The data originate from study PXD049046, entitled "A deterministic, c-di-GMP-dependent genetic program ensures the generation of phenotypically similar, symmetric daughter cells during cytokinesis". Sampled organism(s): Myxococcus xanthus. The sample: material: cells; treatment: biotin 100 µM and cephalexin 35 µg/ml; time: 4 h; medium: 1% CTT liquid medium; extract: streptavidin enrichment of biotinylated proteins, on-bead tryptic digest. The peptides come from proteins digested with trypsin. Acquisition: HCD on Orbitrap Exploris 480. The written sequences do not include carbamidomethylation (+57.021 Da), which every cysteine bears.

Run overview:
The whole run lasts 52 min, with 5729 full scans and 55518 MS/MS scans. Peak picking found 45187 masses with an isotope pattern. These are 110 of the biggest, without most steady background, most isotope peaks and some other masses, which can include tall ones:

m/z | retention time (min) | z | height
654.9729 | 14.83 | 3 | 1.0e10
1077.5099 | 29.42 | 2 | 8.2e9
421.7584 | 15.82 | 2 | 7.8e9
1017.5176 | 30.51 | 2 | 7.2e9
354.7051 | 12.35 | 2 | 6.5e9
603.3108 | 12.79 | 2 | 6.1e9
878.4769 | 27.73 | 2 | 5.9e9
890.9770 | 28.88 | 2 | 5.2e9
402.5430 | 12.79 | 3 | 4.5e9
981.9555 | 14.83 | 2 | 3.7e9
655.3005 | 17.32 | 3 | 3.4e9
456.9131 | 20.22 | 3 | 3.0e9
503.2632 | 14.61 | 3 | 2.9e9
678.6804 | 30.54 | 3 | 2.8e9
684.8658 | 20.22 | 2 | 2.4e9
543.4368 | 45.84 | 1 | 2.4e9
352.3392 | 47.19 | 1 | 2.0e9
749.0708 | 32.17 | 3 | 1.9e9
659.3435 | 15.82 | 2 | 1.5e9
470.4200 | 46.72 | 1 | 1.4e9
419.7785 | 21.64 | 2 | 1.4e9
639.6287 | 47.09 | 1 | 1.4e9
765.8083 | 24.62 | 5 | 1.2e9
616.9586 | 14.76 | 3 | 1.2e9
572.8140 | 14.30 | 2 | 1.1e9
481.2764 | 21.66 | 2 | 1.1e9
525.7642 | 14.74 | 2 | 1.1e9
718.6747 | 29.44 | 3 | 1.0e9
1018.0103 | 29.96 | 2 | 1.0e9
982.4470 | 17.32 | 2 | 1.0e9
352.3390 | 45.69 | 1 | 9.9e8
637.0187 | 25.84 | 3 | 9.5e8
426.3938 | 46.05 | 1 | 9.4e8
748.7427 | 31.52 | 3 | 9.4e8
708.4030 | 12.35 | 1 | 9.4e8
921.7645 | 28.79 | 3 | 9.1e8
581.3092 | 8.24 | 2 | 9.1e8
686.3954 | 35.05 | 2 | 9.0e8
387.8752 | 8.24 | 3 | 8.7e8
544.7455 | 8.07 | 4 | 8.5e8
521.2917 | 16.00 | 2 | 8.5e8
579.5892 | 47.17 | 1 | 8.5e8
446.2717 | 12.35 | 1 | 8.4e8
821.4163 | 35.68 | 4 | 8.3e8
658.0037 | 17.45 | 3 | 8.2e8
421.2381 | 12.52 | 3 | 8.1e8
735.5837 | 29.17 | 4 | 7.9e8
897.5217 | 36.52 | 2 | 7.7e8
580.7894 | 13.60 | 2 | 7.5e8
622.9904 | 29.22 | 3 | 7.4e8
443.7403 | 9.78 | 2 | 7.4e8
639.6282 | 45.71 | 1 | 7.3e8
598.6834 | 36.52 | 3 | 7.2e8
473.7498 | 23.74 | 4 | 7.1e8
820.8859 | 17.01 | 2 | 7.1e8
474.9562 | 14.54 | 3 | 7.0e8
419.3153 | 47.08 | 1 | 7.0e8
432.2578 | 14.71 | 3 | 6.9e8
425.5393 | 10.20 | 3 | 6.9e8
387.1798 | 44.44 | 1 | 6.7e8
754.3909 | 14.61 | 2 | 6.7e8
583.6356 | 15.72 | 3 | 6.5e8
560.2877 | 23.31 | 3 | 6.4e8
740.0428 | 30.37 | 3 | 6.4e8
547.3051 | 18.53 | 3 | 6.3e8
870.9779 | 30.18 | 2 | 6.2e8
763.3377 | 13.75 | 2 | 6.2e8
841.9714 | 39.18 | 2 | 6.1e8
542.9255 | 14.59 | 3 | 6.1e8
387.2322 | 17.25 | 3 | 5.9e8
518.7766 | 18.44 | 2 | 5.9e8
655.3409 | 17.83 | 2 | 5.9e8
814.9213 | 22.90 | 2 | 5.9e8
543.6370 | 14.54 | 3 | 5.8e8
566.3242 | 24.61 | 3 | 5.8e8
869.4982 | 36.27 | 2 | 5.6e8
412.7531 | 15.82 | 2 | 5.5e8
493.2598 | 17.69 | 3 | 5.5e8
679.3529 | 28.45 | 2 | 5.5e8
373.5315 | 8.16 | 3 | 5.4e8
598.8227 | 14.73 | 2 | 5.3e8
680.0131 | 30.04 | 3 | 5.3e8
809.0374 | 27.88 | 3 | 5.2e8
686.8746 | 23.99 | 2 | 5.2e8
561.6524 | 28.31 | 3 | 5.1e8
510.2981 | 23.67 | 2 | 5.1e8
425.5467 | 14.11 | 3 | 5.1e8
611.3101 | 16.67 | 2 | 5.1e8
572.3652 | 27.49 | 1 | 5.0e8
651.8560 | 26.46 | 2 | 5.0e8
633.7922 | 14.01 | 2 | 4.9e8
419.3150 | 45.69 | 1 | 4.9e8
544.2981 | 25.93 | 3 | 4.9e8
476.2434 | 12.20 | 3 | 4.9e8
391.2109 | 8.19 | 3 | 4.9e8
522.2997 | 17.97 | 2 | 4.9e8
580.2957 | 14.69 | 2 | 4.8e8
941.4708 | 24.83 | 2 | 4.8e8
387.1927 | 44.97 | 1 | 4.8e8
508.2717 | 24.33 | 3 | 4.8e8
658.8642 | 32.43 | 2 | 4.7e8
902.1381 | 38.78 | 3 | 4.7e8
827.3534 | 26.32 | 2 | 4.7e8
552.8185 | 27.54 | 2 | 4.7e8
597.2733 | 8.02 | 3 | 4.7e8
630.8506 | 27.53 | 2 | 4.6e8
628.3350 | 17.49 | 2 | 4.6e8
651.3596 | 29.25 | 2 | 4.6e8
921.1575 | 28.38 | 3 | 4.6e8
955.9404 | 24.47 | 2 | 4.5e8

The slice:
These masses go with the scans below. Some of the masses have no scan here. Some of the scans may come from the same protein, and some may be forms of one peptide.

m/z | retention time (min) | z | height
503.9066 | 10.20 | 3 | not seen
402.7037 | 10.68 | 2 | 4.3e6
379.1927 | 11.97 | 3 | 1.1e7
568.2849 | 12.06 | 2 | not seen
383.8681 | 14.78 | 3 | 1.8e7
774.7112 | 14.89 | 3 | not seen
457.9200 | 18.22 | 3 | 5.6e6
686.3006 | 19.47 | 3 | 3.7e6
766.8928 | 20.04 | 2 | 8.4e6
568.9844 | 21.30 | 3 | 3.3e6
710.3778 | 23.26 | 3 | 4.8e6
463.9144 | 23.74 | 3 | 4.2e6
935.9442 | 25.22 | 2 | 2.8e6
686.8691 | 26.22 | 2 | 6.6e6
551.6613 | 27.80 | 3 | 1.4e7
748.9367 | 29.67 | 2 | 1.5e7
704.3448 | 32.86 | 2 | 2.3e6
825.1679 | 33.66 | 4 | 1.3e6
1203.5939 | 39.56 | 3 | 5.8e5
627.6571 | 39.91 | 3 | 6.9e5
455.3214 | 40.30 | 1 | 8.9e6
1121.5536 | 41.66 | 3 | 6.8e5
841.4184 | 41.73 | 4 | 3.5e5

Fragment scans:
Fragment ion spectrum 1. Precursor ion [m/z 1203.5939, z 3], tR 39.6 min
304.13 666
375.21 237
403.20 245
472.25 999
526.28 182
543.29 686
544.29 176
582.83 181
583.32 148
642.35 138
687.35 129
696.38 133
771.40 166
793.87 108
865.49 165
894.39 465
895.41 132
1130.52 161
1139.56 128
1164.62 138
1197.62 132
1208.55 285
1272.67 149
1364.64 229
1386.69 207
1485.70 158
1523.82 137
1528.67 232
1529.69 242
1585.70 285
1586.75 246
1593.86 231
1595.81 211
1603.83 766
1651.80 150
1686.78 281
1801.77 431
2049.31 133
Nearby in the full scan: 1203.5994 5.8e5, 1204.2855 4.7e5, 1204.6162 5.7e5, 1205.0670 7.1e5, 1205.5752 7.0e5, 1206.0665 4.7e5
Ions assigned: 375.21 y3; 472.25 y4; 526.28 b10++; 543.29 y5; 642.35 y6; 696.38 b14-H2O++; 771.40 y7; 865.49 b8; 1528.67 y14; 1529.69 y14 isotope; 1585.70 y15; 1593.86 b16; 1801.77 y17
Proposed sequence: RELPNAALDALASSLATLDTGPDDATEEEVAPEAR (confidence 90%)

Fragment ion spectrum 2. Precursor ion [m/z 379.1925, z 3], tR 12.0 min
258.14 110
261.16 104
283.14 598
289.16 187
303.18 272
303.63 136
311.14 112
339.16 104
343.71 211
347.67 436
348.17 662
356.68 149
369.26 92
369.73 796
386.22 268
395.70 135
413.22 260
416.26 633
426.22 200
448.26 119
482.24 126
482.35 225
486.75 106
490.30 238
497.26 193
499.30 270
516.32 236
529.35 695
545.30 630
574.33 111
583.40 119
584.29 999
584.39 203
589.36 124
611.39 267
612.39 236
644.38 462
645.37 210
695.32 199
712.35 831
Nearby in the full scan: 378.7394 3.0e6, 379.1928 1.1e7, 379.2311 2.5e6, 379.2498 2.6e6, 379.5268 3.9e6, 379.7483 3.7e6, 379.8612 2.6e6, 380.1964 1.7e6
Ions assigned: 261.16 FI internal; 283.14 a2; 289.16 y2; 311.14 b2; 347.67 y6-H2O++; 348.17 y6-NH3++; 356.68 y6++; 413.22 y7++; 426.22 y3; 486.75 y8++; 497.26 y4; 584.29 y5; 695.32 y6-NH3; 712.35 y6
Proposed sequence: YFIQSAHNR (confidence 99%)

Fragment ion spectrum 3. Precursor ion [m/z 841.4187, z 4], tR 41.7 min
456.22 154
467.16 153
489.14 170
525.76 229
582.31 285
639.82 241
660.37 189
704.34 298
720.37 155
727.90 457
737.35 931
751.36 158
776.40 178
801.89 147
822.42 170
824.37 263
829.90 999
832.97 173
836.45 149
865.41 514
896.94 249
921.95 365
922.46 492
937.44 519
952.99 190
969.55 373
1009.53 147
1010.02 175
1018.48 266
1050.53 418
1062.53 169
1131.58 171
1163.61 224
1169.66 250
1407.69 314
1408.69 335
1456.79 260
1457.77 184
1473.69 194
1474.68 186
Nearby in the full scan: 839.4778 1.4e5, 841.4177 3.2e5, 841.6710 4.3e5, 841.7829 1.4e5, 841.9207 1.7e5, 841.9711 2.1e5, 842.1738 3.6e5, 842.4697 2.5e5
Ions assigned: 660.37 y5; 737.35 y12++; 751.36 b10; 822.42 b11; 829.90 y15++; 865.41 y16++; 921.95 y17++; 937.44 b12; 1050.53 b13; 1062.53 y8; 1163.61 b14; 1407.69 b16; 1408.69 b16 isotope; 1473.69 y12
Proposed sequence: APAPGAGASAADILDEILAGGAPANEWTDEDLKR (confidence 90%)

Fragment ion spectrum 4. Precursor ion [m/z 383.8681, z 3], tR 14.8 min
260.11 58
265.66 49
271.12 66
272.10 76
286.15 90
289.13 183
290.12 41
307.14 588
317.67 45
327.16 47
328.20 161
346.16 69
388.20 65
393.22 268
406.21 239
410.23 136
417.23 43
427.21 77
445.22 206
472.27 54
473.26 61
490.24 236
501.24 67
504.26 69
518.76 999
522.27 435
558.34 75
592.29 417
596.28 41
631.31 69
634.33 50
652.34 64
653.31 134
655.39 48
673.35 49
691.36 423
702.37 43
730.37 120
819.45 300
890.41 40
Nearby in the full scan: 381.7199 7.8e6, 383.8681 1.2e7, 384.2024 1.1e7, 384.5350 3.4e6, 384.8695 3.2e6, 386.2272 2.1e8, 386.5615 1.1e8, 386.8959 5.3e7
Ions assigned: 260.11 VC internal; 286.15 VW internal; 289.13 y2-H2O; 290.12 y2-NH3; 307.14 y2; 346.16 GCK internal; 388.20 y3-H2O; 406.21 y3; 410.23 y6++; 445.22 GCKV internal; 490.24 y7++; 518.76 y8++; 592.29 y4; 691.36 y5; 819.45 y6
Proposed sequence: IGCKVWVCK (confidence 99%)

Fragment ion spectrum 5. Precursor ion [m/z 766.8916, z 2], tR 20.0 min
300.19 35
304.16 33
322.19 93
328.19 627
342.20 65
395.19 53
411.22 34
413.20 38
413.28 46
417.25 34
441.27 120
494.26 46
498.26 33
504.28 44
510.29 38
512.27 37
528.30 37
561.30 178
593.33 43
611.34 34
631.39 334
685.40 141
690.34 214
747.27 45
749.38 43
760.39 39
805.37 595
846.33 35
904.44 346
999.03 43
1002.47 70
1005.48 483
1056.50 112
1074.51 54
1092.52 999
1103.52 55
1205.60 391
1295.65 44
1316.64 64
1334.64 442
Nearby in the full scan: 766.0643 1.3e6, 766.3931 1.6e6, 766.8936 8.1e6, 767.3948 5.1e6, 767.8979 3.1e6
Ions assigned: 300.19 a3; 304.16 y2; 328.19 b3; 342.20 VEL internal; 413.28 a4; 417.25 y3; 441.27 b4; 504.28 y4; 510.29 b5-H2O; 528.30 b5; 561.30 y5; 611.34 b6-H2O; 690.34 y6; 805.37 y7; 904.44 y8; 1005.48 y9; 1074.51 y10-H2O; 1092.52 y10; 1205.60 y11; 1334.64 y12
Proposed sequence: VVELSTVDEGSLER (confidence 99%)

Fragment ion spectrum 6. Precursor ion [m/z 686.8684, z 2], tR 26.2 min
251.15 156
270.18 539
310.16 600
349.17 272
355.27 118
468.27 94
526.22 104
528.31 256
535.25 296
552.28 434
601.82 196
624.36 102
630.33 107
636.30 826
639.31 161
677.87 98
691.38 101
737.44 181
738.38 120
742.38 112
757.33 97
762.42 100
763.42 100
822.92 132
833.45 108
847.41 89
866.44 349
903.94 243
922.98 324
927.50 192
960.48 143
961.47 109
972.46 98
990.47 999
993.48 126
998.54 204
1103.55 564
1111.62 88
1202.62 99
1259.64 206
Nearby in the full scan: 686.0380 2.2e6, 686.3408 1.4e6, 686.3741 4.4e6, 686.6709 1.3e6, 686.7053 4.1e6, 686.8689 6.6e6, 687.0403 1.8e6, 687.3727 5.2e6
Ions assigned: 270.18 b3; 349.17 y3; 468.27 IK(+226.08) internal; 535.25 y4; 552.28 y7++; 601.82 y8++; 624.36 GVIK(+226.08) internal; 636.30 y5; 677.87 parent-H2O++; 737.44 b5; 757.33 K(+226.08)TWD internal; 972.46 y6-H2O; 990.47 y6; 1103.55 y7; 1202.62 y8; 1259.64 y9
Proposed sequence: LGVIK(+226.08)TWDSK (confidence 90%)

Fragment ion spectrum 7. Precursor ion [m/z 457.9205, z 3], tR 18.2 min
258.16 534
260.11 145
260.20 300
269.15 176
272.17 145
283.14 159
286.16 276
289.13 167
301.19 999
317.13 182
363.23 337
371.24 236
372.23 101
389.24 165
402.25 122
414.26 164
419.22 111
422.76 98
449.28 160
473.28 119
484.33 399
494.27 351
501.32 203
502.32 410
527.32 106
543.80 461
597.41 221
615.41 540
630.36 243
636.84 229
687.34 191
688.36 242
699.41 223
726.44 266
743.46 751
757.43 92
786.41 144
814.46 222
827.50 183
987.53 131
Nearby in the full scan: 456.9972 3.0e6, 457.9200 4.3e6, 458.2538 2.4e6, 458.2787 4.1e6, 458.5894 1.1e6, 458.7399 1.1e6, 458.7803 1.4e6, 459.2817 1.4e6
Ions assigned: 258.16 a2; 286.16 b2; 301.19 y3; 494.27 y9++; 543.80 y10++; 636.84 y11++; 699.41 y7; 827.50 y8; 987.53 y9
Proposed sequence: VWVCKGEVLPGK (confidence 99%)
Looks chimeric with: ATQIIELK/2 at m/z 458.28, with 260.20 y2; 389.24 y3; 502.32 y4; 527.32 b5; 615.41 y5

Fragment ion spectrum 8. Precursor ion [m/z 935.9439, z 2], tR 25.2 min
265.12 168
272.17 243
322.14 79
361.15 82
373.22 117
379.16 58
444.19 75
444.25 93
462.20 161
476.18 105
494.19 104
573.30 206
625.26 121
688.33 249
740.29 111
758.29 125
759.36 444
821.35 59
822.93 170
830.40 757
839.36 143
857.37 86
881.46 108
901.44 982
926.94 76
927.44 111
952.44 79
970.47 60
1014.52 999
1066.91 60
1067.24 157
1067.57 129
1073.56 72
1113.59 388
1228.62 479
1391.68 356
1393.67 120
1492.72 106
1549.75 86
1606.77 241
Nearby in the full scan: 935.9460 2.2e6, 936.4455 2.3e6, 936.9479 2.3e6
Ions assigned: 265.12 b2; 272.17 y2; 322.14 b3; 361.15 b4-H2O; 373.22 y3; 379.16 b4; 444.25 y4; 462.20 b5-H2O; 573.30 y5; 625.26 b6-H2O; 688.33 y6; 740.29 b7-H2O; 758.29 b7; 759.36 y7; 830.40 y8; 839.36 b8-H2O; 857.37 b8; 901.44 y9; 926.94 parent-H2O++; 927.44 parent-H2O++ isotope; 952.44 b9-H2O; 1014.52 y10; 1113.59 y11; 1228.62 y12; 1391.68 y13; 1492.72 y14; 1549.75 y15; 1606.77 y16
Proposed sequence: TYGGTYDVLAAADEATPR (confidence 99%)

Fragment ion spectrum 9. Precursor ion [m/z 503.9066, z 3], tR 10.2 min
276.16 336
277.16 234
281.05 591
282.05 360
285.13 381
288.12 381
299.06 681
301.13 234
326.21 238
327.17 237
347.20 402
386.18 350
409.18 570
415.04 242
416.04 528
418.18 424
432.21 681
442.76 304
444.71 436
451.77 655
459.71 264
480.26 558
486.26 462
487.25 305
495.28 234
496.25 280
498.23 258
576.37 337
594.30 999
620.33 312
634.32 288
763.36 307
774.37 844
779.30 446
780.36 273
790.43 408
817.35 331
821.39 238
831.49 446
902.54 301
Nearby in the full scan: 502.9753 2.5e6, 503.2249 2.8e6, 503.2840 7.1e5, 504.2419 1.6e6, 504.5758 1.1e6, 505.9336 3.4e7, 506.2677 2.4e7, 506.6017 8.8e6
Ions assigned: 301.13 b2; 409.18 b7++; 480.26 y4; 498.23 parent-NH3+++; 594.30 y5; 817.35 b7
Proposed sequence: HYKESGDVNAAYR (confidence 90%)

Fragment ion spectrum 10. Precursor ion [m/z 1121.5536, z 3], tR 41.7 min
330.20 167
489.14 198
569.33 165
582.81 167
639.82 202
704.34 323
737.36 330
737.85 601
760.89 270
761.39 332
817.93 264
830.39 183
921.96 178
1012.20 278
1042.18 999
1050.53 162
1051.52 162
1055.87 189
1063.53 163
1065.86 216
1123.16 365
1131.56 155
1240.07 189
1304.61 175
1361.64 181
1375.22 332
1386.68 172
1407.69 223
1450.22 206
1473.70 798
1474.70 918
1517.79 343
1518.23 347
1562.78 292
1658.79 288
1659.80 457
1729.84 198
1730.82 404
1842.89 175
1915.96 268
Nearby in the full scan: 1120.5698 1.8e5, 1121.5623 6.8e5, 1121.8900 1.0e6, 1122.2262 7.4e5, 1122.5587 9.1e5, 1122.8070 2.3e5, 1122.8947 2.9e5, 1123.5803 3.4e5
Same neutral mass as scan 3, in a different charge state and at about the same time. The peaks in common include scan 3's b13, b16, y12, y12++ and y17++.
Ions assigned: 737.36 y12++; 921.96 y17++; 1050.53 b13; 1407.69 b16; 1473.70 y12; 1474.70 y12 isotope; 1658.79 y15; 1659.80 y15 isotope; 1729.84 y16; 1842.89 y17
Proposed sequence: APAPGAGASAADILDEILAGGAPANEWTDEDLKR (confidence 60%); or something else (confidence 40%)

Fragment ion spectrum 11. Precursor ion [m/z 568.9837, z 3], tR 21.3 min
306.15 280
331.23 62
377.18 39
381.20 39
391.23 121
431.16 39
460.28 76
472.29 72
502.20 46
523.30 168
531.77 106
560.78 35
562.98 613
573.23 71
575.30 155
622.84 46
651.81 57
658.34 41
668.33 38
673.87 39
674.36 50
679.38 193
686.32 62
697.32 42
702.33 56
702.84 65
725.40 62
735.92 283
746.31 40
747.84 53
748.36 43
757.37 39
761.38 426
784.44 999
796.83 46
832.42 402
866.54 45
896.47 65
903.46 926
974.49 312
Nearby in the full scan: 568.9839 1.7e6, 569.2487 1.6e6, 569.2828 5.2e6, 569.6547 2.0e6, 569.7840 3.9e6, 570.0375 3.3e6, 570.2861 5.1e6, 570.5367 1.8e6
Ions assigned: 523.30 y13+++; 562.98 parent-H2O+++; 622.84 y10++; 673.87 b11++; 679.38 y11++; 735.92 y12++; 784.44 y13++
Proposed sequence: HPLLTREEELQLAR (confidence 90%)
Looks chimeric with: YAAAWDEIAK/2 at m/z 569.28, with 306.15 b3; 331.23 y3; 377.18 b4; 460.28 y4; 575.30 y5; 761.38 y6; 832.42 y7; 903.46 y8; 974.49 y9

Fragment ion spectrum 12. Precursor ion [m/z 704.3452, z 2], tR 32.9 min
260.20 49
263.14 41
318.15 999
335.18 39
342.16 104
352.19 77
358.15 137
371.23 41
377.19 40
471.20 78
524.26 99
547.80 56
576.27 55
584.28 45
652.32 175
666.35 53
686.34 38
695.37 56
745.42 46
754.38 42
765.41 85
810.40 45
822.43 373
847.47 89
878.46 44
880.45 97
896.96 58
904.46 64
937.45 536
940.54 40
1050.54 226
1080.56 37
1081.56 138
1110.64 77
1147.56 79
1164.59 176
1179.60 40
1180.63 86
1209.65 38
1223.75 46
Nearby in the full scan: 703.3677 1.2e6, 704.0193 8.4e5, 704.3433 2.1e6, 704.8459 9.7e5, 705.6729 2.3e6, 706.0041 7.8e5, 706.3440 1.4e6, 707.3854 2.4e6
Ions assigned: 358.15 b3; 377.19 y3; 524.26 y4; 652.32 y5; 765.41 y6; 822.43 y7; 937.45 y8; 1050.54 y9; 1147.56 y10-NH3; 1164.59 y10
Proposed sequence: GWNLDGIQFAMR (confidence 99%)

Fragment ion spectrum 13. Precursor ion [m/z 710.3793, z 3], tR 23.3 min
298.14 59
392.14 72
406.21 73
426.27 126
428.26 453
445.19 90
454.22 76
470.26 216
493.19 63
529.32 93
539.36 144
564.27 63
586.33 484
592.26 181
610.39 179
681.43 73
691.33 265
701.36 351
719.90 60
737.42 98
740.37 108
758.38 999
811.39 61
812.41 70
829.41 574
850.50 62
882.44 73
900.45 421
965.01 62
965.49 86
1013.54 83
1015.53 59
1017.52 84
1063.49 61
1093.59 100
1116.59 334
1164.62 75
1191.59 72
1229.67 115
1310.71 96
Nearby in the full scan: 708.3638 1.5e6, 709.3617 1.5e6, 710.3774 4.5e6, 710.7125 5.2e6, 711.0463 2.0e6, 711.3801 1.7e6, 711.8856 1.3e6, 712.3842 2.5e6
Ions assigned: 298.14 b3-H2O; 392.14 DEF internal; 406.21 y9-H2O++; 426.27 VKPT internal; 428.26 y4; 445.19 b4; 493.19 TDEF internal; 529.32 y5; 564.27 a5; 586.33 y6; 592.26 b5; 691.33 b6; 701.36 y7; 719.90 y15++; 740.37 y8-H2O; 758.38 y8; 811.39 y9-H2O; 829.41 y9; 882.44 y10-H2O; 900.45 y10; 965.01 y19++; 1013.54 y11; 1015.53 y20++; 1017.52 b9; 1116.59 b10; 1229.67 b11; 1310.71 y14
Proposed sequence: VTDEFVKPTVLAAGDGTPVGR (confidence 99%)

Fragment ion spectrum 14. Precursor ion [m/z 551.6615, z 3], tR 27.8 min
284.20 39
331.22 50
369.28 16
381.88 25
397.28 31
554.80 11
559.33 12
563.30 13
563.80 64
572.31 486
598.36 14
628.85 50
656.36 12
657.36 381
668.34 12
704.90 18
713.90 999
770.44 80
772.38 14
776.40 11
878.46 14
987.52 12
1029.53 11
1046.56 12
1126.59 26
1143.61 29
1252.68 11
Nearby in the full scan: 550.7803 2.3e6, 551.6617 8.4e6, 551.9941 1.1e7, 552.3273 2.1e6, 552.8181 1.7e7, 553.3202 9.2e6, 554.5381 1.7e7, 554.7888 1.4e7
Ions assigned: 284.20 IIG internal; 331.22 y2; 369.28 a4; 397.28 b4; 559.33 y4; 563.30 y10-H2O++; 563.80 y10-NH3++; 572.31 y10++; 628.85 y11++; 657.36 y12++; 704.90 y13-H2O++; 713.90 y13++; 770.44 y14++; 1029.53 y9-NH3; 1046.56 y9; 1126.59 y10-NH3; 1143.61 y10
Proposed sequence: IIIGIPSGITEVERR (confidence 99%)

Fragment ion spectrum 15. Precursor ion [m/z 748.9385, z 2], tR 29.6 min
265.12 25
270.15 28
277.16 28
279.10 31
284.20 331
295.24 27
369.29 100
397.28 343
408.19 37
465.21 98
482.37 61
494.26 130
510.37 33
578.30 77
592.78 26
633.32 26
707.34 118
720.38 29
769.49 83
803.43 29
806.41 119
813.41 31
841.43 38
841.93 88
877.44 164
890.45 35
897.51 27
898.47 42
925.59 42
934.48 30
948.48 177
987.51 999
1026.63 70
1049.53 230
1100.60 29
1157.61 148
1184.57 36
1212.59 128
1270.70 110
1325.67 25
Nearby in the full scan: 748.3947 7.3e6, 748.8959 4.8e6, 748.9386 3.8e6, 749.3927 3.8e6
Against scan 14, this peptide measures about 156.10 Da lighter. The peaks in common include scan 14's b4. Shifted by that mass, divided by the ion's charge: that scan's y9 to 890.45 (y8 here), y10 to 987.51 (y9 here), y10++ to 494.26 (y9++ here).
Ions assigned: 369.29 a4; 397.28 b4; 482.37 a5; 494.26 y9++; 510.37 b5; 633.32 y5; 803.43 y7; 890.45 y8; 987.51 y9; 1100.60 y10; 1157.61 y11; 1270.70 y12
Proposed sequence: IIIGIPSGITEVER (confidence 99%)
Looks chimeric with: GILYTAAVELGCTK/2 at m/z 748.39, with 284.20 b3; 408.19 y3; 465.21 y4; 578.30 y5; 707.34 y6; 806.41 y7; 877.44 y8; 948.48 y9; 1049.53 y10; 1212.59 y11

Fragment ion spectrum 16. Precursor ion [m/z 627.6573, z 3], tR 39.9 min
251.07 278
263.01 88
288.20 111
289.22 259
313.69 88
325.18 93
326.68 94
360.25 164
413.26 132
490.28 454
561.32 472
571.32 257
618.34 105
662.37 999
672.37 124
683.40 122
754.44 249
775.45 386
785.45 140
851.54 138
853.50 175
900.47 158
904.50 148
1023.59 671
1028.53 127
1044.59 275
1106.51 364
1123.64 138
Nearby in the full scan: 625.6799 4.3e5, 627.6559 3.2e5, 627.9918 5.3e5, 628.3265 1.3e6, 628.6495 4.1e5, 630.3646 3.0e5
Ions assigned: 288.20 y2; 490.28 y4; 561.32 y5; 662.37 y6; 775.45 y7; 904.50 y8; 1106.51 b10
Proposed sequence: MKDGVIADFEITAAMLR (confidence 90%)

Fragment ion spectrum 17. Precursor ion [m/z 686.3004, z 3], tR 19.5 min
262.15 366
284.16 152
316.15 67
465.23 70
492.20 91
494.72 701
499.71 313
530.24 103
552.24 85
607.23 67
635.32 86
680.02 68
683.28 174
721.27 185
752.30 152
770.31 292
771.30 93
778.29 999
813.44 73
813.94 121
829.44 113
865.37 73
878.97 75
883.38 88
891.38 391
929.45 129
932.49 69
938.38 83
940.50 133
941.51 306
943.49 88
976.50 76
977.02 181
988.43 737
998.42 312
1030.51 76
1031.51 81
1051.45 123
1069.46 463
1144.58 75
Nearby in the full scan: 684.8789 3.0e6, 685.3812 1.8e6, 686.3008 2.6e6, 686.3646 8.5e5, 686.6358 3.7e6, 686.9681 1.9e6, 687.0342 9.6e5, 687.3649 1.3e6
Ions assigned: 262.15 y2; 316.15 SID internal; 492.20 y4; 494.72 y9++; 499.71 b9++; 530.24 y10++; 552.24 b5; 607.23 y5; 683.28 b6; 721.27 y6; 752.30 b7-H2O; 770.31 b7; 778.29 y7; 891.38 y8; 988.43 y9; 998.42 b9; 1051.45 b10-H2O; 1069.46 b10
Proposed sequence: LGHDEMSIDAPLGNDDDSR (confidence 99%)

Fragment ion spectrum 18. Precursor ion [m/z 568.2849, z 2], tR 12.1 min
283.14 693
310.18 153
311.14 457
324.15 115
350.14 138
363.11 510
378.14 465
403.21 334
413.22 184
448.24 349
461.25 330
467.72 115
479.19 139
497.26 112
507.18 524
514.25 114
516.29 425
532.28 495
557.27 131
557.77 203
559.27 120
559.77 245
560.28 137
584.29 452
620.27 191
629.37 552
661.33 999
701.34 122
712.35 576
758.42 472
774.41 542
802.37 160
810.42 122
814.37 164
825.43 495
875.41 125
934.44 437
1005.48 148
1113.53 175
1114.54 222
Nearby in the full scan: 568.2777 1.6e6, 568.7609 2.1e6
The same neutral mass as scan 2, in a different charge state and at about the same time. The peaks in common include that scan's b2, y4, y5, y6 and y7++.
Ions assigned: 283.14 a2; 311.14 b2; 413.22 y7++; 497.26 y4; 559.77 parent-NH3++; 584.29 y5; 712.35 y6; 825.43 y7
Proposed sequence: YFIQSAHNR (confidence 99%)
Looks chimeric with: MACIEAGATGR/2 at m/z 568.76, with 363.11 b3; 461.25 y5; 532.28 y6; 661.33 y7; 774.41 y8; 934.44 y9; 1005.48 y10

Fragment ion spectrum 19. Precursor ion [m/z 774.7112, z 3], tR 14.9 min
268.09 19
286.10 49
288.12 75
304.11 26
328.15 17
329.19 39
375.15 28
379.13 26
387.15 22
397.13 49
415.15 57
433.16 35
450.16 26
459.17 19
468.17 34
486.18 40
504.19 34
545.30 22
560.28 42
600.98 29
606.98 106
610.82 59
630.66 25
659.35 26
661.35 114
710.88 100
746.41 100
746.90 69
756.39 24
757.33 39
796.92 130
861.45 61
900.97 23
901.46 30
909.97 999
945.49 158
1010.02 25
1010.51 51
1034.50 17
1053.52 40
Ions assigned: 286.10 b3-H2O; 288.12 SEA internal; 304.11 b3; 328.15 PET internal; 329.19 y3; 415.15 b4-H2O; 433.16 b4; 486.18 b5-H2O; 504.19 b5; 610.82 y11++; 661.35 y12++; 710.88 y13++; 746.41 y14++; 796.92 y15++; 861.45 y16++; 900.97 y17-H2O++; 901.46 y17-NH3++; 909.97 y17++; 945.49 y18++; 1010.02 y19++; 1010.51 y19++ isotope; 1053.52 y20++
Proposed sequence: ESSEAPETAVTPEPVRPSEGPR (confidence 99%)

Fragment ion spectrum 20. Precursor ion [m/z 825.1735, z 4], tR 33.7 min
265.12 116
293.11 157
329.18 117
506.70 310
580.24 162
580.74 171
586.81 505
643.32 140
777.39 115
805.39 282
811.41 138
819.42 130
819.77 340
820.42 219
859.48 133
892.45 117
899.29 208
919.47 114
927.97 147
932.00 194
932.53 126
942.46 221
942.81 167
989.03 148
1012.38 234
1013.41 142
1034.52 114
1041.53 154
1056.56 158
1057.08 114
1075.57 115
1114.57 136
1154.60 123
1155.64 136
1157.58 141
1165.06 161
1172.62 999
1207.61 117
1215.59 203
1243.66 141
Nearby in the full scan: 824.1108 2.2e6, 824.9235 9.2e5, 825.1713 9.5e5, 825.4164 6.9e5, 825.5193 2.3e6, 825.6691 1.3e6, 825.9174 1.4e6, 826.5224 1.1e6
Ions assigned: no ion series assigned
Proposed sequence: not identified

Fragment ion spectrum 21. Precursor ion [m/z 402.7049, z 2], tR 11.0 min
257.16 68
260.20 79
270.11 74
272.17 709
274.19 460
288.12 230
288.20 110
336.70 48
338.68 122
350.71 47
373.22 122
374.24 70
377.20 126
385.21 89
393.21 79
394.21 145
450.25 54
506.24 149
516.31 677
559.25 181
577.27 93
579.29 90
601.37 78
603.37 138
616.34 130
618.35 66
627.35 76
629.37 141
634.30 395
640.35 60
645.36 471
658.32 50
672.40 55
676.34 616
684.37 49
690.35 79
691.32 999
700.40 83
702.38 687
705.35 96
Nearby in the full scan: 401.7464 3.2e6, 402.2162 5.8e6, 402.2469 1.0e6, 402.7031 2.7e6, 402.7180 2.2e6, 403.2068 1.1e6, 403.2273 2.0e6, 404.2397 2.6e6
Ions assigned: 377.20 y3; 506.24 y4; 577.27 y5; 634.30 y6; 691.32 y7
Proposed sequence: LGGAEMAR (confidence 99%)

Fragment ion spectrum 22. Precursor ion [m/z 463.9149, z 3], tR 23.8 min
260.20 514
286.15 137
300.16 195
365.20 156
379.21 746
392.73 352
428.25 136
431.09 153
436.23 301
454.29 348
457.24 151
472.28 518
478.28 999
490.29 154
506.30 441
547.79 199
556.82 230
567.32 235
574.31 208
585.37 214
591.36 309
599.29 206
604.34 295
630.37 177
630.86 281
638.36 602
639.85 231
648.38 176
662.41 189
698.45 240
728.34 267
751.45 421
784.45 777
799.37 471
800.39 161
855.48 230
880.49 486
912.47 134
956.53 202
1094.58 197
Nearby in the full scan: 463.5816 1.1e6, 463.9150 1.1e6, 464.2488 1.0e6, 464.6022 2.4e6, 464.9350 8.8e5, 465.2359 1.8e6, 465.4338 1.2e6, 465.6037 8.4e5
Ions assigned: 300.16 b5++; 365.20 b3; 379.21 y3; 436.23 b4; 478.28 y4; 591.36 y5; 599.29 b5; 662.41 y6; 728.34 b6; 799.37 b7; 912.47 b8
Proposed sequence: VHQAYEALVFGR (confidence 99%)

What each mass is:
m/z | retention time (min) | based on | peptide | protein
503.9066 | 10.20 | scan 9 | HYKESGDVNAAYR | RNA polymerase sigma factor (A0AAE6KUS7)
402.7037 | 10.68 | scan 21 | LGGAEMAR | rpsC
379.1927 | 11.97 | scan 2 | YFIQSAHNR | mreB
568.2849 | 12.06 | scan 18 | YFIQSAHNR | mreB
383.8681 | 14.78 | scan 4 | IGCKVWVCK | rpsC
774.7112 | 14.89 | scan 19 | ESSEAPETAVTPEPVRPSEGPR | Vegetative protein (Q1D6N3)
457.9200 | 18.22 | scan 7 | VWVCKGEVLPGK | rpsC
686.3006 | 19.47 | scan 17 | LGHDEMSIDAPLGNDDDSR | RNA polymerase sigma factor (A0AAE6KUS7)
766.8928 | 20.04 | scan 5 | VVELSTVDEGSLER | DUF4177 domain-containing protein (A0A7Y4IPN9)
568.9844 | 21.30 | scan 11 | HPLLTREEELQLAR | RNA polymerase sigma factor (A0AAE6KUS7)
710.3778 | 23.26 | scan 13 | VTDEFVKPTVLAAGDGTPVGR | gpmI
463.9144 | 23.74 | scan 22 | VHQAYEALVFGR | gpmI
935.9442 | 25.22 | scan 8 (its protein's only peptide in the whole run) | TYGGTYDVLAAADEATPR | Uncharacterized protein (A0A7Y4MR40) (rests on one peptide)
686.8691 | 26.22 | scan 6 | LGVIK(+226.08)TWDSK | rpsC
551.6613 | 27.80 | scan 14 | IIIGIPSGITEVERR | mreB
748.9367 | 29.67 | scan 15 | IIIGIPSGITEVER | mreB
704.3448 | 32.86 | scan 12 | GWNLDGIQFAMR | DUF4177 domain-containing protein (A0A7Y4IPN9)
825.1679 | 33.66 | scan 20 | unknown | -
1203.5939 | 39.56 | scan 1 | RELPNAALDALASSLATLDTGPDDATEEEVAPEAR | Vegetative protein (Q1D6N3)
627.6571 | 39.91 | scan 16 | MKDGVIADFEITAAMLR | mreB
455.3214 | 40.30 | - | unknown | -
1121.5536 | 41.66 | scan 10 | APAPGAGASAADILDEILAGGAPANEWTDEDLKR (uncertain) | General secretory system II protein E, N-terminal domain protein (Q1DDC3), if the peptide is right
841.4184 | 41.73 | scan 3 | APAPGAGASAADILDEILAGGAPANEWTDEDLKR | General secretory system II protein E, N-terminal domain protein (Q1DDC3)

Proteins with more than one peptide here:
- Scans 1 and 19: 2 peptides of Vegetative protein (MXAN_3496, Q1D6N3). These scans cover residues 45-79 and 136-157 of its 217 residues.
- Scans 2, 14, 15, 16 and 18: 4 peptides of Cell shape-determining protein MreB (mreB, A0A7Y4M679). These scans cover residues 75-100 and 108-122 of its 344 residues.
- Scans 4, 6, 7 and 21: 4 peptides of Small ribosomal subunit protein uS3 (rpsC, Q1D769). These scans cover residues 12-21, 156-163 and 195-210 of its 220 residues.
- Scans 5 and 12: 2 peptides of DUF4177 domain-containing protein (HNV28_29860, A0A7Y4IPN9). These scans cover residues 44-57 and 66-77 of its 168 residues.
- Scans 9, 11 and 17: 3 peptides of RNA polymerase sigma factor (BHS09_29345, A0AAE6KUS7). These scans cover residues 97-123 and 247-265 of its 368 residues.
- Scans 13 and 22: 2 peptides of 2,3-bisphosphoglycerate-independent phosphoglycerate mutase (gpmI, Q1DCX8). These scans cover residues 199-210 and 229-249 of its 513 residues.